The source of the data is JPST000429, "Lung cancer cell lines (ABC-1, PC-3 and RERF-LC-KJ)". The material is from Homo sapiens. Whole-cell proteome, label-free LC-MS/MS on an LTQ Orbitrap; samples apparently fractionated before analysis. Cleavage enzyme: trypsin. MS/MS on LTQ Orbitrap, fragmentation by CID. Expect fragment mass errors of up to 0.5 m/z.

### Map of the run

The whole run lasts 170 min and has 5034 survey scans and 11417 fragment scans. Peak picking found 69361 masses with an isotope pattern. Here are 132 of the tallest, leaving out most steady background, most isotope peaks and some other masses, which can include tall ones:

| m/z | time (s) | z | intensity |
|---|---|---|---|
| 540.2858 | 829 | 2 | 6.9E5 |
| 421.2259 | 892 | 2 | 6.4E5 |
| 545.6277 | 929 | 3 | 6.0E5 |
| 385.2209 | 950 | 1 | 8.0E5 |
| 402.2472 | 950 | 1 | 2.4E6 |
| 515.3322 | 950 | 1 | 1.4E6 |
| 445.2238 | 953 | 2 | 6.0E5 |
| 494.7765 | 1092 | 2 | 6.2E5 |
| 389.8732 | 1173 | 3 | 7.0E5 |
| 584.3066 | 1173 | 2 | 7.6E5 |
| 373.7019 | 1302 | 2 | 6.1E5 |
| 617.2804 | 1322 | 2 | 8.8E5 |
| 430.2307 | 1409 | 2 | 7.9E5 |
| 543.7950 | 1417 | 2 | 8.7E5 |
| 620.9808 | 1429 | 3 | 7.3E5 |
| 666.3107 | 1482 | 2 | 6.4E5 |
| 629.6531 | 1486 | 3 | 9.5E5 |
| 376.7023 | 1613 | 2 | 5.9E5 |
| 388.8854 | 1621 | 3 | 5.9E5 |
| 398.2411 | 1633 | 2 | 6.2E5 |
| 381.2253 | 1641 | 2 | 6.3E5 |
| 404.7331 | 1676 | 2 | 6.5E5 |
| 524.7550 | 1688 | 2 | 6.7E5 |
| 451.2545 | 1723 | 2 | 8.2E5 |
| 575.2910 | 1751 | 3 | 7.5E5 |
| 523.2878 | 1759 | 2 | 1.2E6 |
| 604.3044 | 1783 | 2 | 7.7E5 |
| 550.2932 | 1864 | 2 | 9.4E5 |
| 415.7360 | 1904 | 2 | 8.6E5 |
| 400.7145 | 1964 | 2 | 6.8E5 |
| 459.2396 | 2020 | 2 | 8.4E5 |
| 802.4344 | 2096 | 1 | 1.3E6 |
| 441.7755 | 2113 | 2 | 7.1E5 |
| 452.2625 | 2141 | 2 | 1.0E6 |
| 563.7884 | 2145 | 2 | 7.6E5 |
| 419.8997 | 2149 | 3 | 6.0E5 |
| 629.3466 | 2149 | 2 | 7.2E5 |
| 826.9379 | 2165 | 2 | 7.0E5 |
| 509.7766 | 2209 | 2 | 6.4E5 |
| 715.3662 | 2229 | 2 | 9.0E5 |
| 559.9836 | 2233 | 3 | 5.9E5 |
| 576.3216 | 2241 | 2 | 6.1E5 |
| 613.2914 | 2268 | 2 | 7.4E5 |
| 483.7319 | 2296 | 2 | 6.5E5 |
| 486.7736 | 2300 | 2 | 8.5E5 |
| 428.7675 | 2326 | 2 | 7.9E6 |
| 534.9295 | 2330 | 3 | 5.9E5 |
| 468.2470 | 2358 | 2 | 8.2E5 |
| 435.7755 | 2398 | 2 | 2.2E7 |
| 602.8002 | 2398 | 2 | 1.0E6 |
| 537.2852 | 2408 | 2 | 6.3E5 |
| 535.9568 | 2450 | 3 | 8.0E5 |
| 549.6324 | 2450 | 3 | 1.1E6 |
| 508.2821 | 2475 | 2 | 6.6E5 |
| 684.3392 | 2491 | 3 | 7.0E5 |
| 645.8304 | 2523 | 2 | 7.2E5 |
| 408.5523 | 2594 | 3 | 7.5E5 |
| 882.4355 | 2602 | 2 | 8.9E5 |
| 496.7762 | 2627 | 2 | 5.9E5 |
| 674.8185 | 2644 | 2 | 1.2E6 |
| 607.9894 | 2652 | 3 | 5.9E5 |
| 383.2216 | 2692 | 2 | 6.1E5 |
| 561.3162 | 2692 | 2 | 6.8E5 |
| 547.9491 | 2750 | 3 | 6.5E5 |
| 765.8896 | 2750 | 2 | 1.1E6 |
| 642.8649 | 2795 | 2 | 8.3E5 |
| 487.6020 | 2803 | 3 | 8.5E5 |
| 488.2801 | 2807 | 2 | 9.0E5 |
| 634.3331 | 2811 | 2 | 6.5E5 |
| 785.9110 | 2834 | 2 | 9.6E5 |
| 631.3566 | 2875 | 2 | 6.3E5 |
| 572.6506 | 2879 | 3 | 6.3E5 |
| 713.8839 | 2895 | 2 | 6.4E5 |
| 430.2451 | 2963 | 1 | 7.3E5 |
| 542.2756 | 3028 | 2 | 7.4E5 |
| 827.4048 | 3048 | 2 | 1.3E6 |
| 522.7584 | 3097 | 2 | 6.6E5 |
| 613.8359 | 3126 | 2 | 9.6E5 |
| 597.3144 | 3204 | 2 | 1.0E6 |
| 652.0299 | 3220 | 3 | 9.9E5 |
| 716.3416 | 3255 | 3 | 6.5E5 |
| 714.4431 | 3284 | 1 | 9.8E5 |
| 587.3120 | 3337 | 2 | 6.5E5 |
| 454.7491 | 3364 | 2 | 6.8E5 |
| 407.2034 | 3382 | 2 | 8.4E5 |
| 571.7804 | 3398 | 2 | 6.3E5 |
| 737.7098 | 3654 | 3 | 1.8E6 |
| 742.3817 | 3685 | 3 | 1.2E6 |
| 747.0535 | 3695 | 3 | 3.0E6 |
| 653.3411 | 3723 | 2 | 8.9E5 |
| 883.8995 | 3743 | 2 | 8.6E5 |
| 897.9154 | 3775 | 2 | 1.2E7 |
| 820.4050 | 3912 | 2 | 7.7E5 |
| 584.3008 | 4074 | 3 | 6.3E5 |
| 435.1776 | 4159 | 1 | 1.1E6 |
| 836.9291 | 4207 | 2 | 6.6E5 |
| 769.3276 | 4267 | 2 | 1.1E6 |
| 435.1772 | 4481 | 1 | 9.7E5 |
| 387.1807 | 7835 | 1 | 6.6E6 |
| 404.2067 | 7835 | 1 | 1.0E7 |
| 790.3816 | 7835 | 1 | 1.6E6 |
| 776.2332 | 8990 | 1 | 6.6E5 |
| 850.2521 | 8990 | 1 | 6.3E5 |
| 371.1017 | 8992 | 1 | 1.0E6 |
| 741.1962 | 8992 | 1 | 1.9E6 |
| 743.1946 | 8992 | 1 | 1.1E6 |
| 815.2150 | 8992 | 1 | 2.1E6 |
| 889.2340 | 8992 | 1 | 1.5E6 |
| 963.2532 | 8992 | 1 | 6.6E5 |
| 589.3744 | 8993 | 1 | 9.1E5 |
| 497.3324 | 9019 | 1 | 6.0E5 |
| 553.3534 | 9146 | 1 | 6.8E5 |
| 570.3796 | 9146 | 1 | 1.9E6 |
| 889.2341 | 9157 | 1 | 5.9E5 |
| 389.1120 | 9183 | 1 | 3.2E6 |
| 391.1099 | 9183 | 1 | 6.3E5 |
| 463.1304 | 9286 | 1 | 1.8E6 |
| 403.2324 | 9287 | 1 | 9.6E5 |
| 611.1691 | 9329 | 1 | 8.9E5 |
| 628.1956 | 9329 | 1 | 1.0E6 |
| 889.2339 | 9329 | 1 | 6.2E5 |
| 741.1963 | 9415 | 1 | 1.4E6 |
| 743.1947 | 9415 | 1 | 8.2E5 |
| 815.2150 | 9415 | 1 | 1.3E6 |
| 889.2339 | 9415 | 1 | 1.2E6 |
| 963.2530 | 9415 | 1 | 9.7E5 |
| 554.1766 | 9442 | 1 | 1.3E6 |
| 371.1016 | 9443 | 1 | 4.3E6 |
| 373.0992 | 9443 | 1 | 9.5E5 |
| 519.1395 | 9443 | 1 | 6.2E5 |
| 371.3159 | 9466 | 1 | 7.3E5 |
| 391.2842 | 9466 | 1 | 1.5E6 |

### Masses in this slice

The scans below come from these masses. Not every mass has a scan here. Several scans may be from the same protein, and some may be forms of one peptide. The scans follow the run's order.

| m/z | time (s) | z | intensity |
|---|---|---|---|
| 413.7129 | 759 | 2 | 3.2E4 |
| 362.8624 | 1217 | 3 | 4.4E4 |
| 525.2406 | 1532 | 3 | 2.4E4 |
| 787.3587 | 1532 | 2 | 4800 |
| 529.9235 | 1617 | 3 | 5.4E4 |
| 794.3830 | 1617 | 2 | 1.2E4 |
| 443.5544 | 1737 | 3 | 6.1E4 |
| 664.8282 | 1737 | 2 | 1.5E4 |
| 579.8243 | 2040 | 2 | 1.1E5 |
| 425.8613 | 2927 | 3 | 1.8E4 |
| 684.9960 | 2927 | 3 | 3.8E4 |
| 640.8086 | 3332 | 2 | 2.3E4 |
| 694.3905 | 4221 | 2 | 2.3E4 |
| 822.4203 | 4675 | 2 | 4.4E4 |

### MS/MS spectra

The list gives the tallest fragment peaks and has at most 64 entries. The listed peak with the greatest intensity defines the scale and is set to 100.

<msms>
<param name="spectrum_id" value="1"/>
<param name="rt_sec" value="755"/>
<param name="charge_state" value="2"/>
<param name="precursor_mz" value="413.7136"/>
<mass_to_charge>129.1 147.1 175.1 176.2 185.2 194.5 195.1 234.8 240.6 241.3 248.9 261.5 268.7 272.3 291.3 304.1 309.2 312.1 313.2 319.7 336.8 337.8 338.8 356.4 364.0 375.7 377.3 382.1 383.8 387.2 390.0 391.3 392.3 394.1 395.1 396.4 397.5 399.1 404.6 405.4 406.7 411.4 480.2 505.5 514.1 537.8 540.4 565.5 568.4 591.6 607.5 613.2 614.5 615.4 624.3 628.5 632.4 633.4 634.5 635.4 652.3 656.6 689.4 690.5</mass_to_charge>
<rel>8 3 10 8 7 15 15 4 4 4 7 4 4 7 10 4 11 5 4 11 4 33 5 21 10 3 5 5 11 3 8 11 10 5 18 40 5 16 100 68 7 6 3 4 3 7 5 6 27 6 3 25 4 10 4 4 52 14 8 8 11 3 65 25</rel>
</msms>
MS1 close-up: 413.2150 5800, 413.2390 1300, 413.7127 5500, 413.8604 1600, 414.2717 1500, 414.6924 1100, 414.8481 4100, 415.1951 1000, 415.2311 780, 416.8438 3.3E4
Likeliest peptide: HGNITER
Confidence: 0.99
Next best: none
Source protein: Exophilin-5 (EXPH5, Q8NEV8)
Peak identities: parent-18^2 404.6; y6 689.4; y5 632.4; y6 isotope 690.5; b2 195.1; y5 isotope 633.4; b6 652.3; b3 309.2; y5-17 615.4; y1 175.1; a6 624.3; y2 304.1; y3-18 387.2

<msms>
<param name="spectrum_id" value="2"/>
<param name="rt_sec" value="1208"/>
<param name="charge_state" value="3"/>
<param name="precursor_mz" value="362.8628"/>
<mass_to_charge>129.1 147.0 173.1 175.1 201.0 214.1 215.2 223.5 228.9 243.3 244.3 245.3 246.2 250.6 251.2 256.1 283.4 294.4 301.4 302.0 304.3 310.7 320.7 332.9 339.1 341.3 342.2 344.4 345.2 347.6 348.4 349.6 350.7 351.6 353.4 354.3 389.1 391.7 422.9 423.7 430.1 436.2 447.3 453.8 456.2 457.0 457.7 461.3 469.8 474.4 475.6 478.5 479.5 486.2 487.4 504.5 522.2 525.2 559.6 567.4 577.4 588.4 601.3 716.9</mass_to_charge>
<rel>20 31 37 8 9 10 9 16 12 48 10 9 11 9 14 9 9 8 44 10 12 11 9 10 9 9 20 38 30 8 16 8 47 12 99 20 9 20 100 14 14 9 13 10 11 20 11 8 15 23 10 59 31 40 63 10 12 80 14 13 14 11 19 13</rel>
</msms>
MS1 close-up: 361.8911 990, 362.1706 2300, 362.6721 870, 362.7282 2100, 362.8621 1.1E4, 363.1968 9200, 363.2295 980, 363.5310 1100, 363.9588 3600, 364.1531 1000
Likeliest peptide: LEKDPDLEK
Confidence: 0.80
Next best: something else (prob. 0.20)
Source protein: Envoplakin (EVPL, Q92817), if the peptide is right
Peak identities: y7^2 422.9; y8^2 487.4; b2 or b4^2 243.3; y5^2 301.4; b4 486.2; y1 147.0; y5 601.3; y3 389.1; b6^2 or y6-18^2 349.6

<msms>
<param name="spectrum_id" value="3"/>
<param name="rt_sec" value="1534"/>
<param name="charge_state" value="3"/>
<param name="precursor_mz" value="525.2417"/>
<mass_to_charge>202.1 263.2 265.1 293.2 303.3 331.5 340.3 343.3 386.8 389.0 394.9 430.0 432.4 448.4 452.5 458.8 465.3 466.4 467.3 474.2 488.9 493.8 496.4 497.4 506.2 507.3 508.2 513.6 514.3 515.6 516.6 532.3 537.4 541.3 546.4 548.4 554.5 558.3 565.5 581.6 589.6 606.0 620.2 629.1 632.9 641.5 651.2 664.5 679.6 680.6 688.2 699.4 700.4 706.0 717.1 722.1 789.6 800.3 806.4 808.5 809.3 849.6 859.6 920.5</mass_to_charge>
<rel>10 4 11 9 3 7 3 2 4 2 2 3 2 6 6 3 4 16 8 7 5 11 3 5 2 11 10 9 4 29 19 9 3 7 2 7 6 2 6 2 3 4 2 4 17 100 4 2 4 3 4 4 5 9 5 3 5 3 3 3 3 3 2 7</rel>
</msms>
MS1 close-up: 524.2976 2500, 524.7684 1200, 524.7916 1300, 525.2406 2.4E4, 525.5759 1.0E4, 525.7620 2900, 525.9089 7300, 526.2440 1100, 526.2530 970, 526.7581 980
Likeliest peptide: YESYHSQNVYQR
Confidence: 0.99
Next best: none
Source protein: Exophilin-5 (EXPH5, Q8NEV8)
Peak identities: y10^2 641.5; y3 466.4; a2 265.1; y8-18^2 507.3; b2 293.2; y11^2 706.0; y4 565.5; y5 679.6; y2 303.3

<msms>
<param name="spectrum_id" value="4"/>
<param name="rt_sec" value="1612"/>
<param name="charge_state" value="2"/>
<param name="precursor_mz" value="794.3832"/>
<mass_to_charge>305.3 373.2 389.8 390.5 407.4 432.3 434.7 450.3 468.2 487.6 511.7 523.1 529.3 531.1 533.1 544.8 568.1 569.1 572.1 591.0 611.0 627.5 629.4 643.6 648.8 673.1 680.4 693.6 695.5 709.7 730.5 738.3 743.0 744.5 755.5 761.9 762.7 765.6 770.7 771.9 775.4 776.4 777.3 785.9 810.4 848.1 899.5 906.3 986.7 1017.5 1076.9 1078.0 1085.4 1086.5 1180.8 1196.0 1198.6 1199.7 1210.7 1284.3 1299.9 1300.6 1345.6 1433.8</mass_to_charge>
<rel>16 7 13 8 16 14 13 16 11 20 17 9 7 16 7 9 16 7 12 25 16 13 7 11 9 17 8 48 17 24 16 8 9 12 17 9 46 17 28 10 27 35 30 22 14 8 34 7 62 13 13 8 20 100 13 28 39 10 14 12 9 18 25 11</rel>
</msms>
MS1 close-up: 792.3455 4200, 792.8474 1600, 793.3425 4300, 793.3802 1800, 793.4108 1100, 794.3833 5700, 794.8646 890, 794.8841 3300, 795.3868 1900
Likeliest peptide: NQFIVSHSENQER
Confidence: 0.99
Next best: none
Source protein: Exophilin-5 (EXPH5, Q8NEV8)
Peak identities: y8 986.7; y6 762.7; y10 1198.6; y7 899.5; y11 1345.6; y9 1085.4; y7^2 450.3; y3 432.3; y6-18 744.5; y10 isotope 1199.7; b3-17 373.2; y4-17 529.3

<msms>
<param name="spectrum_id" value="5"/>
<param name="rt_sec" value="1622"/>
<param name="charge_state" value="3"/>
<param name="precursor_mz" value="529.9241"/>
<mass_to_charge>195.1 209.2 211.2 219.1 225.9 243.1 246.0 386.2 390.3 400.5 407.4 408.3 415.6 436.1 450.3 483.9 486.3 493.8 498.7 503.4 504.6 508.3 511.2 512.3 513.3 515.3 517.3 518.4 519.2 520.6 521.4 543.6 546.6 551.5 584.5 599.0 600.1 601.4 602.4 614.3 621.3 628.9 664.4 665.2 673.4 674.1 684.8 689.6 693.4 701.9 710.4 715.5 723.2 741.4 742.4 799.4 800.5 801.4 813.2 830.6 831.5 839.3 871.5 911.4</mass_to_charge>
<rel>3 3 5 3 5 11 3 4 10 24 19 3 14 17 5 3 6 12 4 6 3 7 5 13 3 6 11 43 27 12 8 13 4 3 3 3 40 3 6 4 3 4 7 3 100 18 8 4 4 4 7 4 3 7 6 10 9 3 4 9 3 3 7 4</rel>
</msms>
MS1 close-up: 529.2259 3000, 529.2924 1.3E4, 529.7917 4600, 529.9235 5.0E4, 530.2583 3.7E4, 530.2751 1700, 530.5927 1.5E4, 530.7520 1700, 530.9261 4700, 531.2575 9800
Likeliest peptide: NQFIVSHSENQER
Confidence: 0.99
Next best: none
Source protein: Exophilin-5 (EXPH5, Q8NEV8)
Peak identities: y11^2 673.4; y10^2 600.1; y10^3 400.5; y9^2 543.6; y8^2 493.8; b2 243.1; b3 390.3; b5 602.4; b4 503.4; y7^2 450.3

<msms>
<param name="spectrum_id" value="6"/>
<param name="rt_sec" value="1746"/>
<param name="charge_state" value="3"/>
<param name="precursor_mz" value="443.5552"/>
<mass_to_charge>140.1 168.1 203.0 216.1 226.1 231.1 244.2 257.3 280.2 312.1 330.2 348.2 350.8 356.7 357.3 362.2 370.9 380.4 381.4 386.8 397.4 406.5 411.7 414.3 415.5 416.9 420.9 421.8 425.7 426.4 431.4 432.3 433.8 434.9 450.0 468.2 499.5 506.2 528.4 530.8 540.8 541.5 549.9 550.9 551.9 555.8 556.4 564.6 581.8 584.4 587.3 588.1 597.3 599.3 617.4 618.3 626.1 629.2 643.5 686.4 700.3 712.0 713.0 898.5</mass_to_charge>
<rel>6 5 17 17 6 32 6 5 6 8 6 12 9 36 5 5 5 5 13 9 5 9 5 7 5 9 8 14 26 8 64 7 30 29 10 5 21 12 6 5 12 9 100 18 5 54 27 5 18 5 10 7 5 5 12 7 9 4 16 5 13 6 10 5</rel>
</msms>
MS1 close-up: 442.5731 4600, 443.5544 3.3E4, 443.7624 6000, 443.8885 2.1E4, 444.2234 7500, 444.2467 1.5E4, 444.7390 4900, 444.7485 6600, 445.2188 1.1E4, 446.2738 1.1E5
Likeliest peptide: TESISVPTSDHR
Confidence: 0.99
Next best: none
Source protein: Exophilin-5 (EXPH5, Q8NEV8)
Peak identities: y10^2 549.9; b4 431.4; y6^2 356.7; b2 231.1; a2 203.0; b6 617.4; y9^2 506.2; y8^2 450.0; y7^2 406.5; y2 312.1; b4 isotope 432.3; y5-18 597.3; y8 898.5; b6-18 599.3

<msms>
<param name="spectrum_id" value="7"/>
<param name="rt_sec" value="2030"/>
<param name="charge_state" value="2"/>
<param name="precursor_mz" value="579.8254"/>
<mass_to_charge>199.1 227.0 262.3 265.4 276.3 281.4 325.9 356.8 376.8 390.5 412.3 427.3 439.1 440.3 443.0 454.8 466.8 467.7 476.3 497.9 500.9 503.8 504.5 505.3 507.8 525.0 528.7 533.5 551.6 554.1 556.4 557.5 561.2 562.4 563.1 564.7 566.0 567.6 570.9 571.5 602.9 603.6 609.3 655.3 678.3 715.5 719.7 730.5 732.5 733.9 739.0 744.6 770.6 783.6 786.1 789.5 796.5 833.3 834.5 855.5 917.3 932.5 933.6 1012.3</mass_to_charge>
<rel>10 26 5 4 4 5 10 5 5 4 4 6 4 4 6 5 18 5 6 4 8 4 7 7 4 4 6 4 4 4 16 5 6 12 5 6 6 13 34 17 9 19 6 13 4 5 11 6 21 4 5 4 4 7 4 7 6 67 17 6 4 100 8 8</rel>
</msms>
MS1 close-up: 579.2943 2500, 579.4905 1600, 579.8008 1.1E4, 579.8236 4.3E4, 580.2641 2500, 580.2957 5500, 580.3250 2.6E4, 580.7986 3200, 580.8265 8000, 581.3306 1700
Likeliest peptide: ILVTEVNNEK
Confidence: 0.99
Next best: none
Source protein: Exophilin-5 (EXPH5, Q8NEV8)
Peak identities: y8 932.5; y7 833.3; parent-18^2 570.9; b2 227.0; y6 732.5; y8^2 466.8; y7 isotope 834.5; b5 556.4; b6 655.3; b3 325.9; a2 199.1; y8 isotope 933.6; b4 427.3; b5 isotope 557.5

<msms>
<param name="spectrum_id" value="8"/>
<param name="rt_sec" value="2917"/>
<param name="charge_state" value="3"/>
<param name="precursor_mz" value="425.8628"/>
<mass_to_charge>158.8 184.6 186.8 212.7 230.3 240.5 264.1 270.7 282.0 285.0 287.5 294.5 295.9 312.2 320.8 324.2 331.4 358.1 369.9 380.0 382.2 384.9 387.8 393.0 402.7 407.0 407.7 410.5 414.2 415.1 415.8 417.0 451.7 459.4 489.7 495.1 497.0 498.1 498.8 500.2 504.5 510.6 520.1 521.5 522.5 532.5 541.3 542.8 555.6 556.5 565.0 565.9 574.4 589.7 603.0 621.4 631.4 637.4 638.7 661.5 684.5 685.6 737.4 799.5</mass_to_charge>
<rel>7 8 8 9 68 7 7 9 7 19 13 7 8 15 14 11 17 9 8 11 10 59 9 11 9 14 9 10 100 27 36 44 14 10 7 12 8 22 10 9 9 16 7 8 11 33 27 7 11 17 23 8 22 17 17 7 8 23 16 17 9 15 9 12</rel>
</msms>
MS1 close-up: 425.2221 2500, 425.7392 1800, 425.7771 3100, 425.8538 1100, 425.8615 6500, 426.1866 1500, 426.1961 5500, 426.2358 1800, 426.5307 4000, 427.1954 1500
Likeliest peptide: GHSFWSDFHR
Confidence: 0.95
Next best: none
Source protein: Exophilin-5 (EXPH5, Q8NEV8)
Peak identities: y3^2 230.3; y8-18^2 532.5; y8^2 541.3; y4 574.4; y7^2 498.1; y5 661.5; y5^2 331.4; y2 312.2; y3 459.4; b3-18 264.1

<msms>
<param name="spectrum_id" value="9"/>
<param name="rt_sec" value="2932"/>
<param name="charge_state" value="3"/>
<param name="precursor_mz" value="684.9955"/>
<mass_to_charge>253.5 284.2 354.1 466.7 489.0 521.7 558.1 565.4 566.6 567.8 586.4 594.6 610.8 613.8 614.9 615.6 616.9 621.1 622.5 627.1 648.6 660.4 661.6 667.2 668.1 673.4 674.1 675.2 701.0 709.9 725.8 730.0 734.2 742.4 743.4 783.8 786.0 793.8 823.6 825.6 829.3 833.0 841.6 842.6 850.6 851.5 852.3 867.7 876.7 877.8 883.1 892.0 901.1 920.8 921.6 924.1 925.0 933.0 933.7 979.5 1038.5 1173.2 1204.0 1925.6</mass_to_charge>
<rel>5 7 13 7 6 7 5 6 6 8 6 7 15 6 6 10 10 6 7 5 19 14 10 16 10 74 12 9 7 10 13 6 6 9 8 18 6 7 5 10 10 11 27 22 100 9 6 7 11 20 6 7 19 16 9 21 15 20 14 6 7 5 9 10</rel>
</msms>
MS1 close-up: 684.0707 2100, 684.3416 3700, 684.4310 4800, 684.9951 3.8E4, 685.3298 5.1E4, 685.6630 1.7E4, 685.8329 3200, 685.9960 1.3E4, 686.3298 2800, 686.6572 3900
Likeliest peptide: STLDSMVVSHGNETQLTPH
Confidence: 0.99
Next best: none
Source protein: Exophilin-5 (EXPH5, Q8NEV8)
Peak identities: b16^2 850.6; b16-18^2 841.6; y17-18^2 924.1; y17^2 933.0; b17^2 901.1; y11^2 610.8; y12^2 660.4; y3 354.1; y16^2 876.7; y13^2 709.9; y7 825.6; b17-18^2 892.0; y17^3 622.5; b15^2 793.8; y13-18^2 701.0; b3-18 284.2; b12^2 614.9; b7 734.2; y9-17 979.5; b14^2 730.0

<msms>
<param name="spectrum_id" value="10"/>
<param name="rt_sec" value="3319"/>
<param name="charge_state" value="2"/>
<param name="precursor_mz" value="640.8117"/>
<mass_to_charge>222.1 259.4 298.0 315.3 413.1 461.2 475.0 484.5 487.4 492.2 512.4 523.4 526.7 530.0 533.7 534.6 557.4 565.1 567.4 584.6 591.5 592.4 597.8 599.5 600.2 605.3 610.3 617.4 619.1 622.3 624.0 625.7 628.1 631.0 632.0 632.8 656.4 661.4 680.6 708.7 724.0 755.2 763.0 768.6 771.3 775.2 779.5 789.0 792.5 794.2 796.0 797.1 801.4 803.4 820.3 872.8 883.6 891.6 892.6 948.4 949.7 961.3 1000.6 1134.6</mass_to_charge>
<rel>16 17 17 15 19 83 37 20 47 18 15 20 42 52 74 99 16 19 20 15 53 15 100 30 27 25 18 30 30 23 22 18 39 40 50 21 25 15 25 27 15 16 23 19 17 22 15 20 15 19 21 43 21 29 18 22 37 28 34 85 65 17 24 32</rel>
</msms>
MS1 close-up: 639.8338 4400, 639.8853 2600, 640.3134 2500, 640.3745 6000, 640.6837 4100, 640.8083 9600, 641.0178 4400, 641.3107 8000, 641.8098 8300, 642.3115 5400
Likeliest peptide: FGQGPFWGQEK
Confidence: 0.99
Next best: none
Source protein: Exophilin-5 (EXPH5, Q8NEV8)
Peak identities: y8 948.4; y4 461.2; parent-18^2 632.0; b5 487.4; y8^2 475.0; b10 1134.6; b6-17 617.4; b7-17 803.4; y7 891.6; y10^2 567.4; b7 820.3; b3-18 315.3

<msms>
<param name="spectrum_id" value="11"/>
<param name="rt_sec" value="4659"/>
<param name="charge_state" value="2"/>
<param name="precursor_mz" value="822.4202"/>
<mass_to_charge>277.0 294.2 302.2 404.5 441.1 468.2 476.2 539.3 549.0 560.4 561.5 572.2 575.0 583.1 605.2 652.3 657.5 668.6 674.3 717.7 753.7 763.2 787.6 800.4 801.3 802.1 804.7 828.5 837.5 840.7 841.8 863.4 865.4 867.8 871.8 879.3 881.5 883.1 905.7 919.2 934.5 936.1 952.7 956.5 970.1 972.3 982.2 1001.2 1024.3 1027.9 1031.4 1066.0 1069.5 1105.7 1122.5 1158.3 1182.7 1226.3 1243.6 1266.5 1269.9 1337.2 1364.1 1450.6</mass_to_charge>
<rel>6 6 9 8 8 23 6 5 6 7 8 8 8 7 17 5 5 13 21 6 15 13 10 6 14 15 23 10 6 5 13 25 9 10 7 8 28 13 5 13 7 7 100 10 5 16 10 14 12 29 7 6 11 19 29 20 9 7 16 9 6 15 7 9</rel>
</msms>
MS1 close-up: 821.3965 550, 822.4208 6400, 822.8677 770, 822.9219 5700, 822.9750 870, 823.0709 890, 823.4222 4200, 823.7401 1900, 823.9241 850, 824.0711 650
Likeliest peptide: EASSFGIAQTLASSFK
Confidence: 0.99
Next best: none
Source protein: Exophilin-5 (EXPH5, Q8NEV8)
Peak identities: y9 952.7; y11 1122.5; y8 881.5; y8-18 or a9 863.4; y4 468.2; b7-18 674.3; b11 or y11-17 1105.7; b8 763.2; y9-18 934.5; y2 294.2; y12 1269.9; y5 539.3; y6 652.3

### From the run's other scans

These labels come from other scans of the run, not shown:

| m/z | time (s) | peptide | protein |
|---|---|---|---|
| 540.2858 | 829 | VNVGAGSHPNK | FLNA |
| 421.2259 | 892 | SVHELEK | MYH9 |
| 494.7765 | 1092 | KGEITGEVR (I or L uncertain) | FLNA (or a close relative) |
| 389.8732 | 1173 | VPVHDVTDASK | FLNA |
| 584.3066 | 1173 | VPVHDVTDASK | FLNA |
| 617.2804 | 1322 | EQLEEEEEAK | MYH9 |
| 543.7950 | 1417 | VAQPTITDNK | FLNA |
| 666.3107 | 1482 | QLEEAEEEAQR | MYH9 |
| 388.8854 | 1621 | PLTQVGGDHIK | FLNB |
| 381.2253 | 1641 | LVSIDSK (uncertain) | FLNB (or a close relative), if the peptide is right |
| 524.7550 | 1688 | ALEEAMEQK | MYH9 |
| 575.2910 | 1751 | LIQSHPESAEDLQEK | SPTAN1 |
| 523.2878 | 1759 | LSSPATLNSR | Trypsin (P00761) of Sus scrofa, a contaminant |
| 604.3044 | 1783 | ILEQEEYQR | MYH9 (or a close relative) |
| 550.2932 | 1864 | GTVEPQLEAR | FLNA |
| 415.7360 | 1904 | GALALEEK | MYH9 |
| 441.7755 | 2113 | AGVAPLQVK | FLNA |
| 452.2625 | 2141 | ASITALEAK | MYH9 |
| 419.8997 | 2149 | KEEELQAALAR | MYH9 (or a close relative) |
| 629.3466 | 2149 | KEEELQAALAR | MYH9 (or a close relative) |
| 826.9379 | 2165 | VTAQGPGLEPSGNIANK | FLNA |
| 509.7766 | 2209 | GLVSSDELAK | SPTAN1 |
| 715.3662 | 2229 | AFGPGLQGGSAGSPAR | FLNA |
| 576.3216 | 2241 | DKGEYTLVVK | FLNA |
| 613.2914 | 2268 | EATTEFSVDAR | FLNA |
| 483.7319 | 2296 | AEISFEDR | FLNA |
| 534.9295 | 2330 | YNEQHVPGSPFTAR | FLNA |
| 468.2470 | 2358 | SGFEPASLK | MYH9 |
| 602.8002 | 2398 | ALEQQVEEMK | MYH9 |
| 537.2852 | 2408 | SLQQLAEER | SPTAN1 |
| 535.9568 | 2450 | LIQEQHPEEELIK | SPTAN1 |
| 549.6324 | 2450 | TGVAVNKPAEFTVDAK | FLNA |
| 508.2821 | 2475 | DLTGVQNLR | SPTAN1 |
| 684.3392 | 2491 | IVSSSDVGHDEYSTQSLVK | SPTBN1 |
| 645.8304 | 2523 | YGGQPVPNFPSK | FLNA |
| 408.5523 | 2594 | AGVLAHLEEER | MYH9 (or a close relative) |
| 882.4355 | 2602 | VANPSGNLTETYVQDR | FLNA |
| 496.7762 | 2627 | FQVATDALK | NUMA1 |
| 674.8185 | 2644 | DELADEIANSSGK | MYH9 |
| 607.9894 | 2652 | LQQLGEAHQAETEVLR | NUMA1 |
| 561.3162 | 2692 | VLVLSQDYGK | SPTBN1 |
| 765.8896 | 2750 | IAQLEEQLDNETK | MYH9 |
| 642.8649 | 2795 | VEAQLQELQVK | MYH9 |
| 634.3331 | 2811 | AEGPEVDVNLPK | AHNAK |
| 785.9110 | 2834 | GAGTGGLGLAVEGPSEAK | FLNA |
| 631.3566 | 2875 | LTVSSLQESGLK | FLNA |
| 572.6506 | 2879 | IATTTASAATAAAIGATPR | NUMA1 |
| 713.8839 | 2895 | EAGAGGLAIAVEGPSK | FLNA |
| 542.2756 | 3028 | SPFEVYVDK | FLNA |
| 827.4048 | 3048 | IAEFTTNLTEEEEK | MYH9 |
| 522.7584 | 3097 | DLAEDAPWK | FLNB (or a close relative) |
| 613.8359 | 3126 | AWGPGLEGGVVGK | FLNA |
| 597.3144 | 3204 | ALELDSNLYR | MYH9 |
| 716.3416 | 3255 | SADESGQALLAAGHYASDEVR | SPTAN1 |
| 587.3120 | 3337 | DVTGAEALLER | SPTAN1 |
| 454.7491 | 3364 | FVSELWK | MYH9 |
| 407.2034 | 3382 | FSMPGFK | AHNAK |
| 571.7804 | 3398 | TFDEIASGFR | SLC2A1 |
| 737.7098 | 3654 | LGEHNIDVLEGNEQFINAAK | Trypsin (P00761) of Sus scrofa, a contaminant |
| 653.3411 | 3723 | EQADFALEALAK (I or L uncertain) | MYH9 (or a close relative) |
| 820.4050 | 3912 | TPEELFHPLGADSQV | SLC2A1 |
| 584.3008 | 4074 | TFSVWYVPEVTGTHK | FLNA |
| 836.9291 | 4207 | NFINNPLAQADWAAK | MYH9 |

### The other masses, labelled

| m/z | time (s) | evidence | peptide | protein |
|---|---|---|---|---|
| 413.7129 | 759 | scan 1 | HGNITER | EXPH5 |
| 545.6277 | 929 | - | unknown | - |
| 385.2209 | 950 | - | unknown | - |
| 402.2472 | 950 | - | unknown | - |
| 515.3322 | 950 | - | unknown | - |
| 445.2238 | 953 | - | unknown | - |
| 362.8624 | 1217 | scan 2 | LEKDPDLEK (uncertain) | EVPL, if the peptide is right |
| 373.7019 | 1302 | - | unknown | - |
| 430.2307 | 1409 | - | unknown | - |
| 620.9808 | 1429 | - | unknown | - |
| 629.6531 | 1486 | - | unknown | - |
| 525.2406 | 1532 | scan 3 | YESYHSQNVYQR | EXPH5 |
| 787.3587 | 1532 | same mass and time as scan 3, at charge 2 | YESYHSQNVYQR | EXPH5 |
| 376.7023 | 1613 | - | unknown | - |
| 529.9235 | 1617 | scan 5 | NQFIVSHSENQER | EXPH5 |
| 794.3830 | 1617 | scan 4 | NQFIVSHSENQER | EXPH5 |
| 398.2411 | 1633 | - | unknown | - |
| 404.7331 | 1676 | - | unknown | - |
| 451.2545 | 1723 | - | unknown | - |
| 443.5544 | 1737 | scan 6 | TESISVPTSDHR | EXPH5 |
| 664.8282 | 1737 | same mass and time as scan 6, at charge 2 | TESISVPTSDHR | EXPH5 |
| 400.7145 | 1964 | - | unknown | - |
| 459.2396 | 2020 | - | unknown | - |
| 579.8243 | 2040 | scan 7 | ILVTEVNNEK | EXPH5 |
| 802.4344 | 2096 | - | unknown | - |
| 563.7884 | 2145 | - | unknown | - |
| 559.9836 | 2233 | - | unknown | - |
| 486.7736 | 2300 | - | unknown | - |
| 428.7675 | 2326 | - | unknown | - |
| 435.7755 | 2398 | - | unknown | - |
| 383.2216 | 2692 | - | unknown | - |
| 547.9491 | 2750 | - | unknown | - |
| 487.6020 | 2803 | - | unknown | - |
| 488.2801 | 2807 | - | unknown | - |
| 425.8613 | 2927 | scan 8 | GHSFWSDFHR | EXPH5 |
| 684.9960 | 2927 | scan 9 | STLDSMVVSHGNETQLTPH | EXPH5 |
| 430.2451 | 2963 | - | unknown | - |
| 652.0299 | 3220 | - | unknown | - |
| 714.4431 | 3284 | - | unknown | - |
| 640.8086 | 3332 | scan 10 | FGQGPFWGQEK | EXPH5 |
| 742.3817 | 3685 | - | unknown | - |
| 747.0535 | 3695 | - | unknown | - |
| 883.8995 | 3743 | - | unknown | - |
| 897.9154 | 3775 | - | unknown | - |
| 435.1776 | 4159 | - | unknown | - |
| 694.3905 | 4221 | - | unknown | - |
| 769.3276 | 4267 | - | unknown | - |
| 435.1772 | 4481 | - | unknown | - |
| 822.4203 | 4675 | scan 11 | EASSFGIAQTLASSFK | EXPH5 |
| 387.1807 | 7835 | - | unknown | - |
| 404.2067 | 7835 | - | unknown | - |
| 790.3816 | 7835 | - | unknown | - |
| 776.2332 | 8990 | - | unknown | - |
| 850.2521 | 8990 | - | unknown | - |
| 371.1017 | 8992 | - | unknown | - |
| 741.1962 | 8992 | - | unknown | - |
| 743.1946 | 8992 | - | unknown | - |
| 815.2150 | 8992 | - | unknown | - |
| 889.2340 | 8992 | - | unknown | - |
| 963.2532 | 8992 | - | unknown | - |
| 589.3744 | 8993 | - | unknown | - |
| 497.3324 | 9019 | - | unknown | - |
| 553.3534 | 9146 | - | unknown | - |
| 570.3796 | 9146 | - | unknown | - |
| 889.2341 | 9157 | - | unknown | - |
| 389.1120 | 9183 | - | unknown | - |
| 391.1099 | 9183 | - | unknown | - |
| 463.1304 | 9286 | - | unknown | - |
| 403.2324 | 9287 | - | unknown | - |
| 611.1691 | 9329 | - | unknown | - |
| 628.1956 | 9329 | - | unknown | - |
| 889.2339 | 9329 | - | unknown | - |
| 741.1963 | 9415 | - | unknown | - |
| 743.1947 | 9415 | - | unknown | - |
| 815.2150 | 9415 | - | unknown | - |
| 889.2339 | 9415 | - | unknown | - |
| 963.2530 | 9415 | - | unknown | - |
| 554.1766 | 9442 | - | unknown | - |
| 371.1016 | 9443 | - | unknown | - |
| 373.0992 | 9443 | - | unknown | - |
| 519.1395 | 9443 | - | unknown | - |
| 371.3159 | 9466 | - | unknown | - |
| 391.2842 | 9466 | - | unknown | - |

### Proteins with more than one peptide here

- Scans 1, 3, 4, 5, 6, 7, 8, 9, 10 and 11: 9 peptides of Exophilin-5 (EXPH5, Q8NEV8). These scans cover residues 252-258, 415-426, 475-495, 558-576, 613-628, 692-701, 933-945 and 989-1000 of its 1989 residues.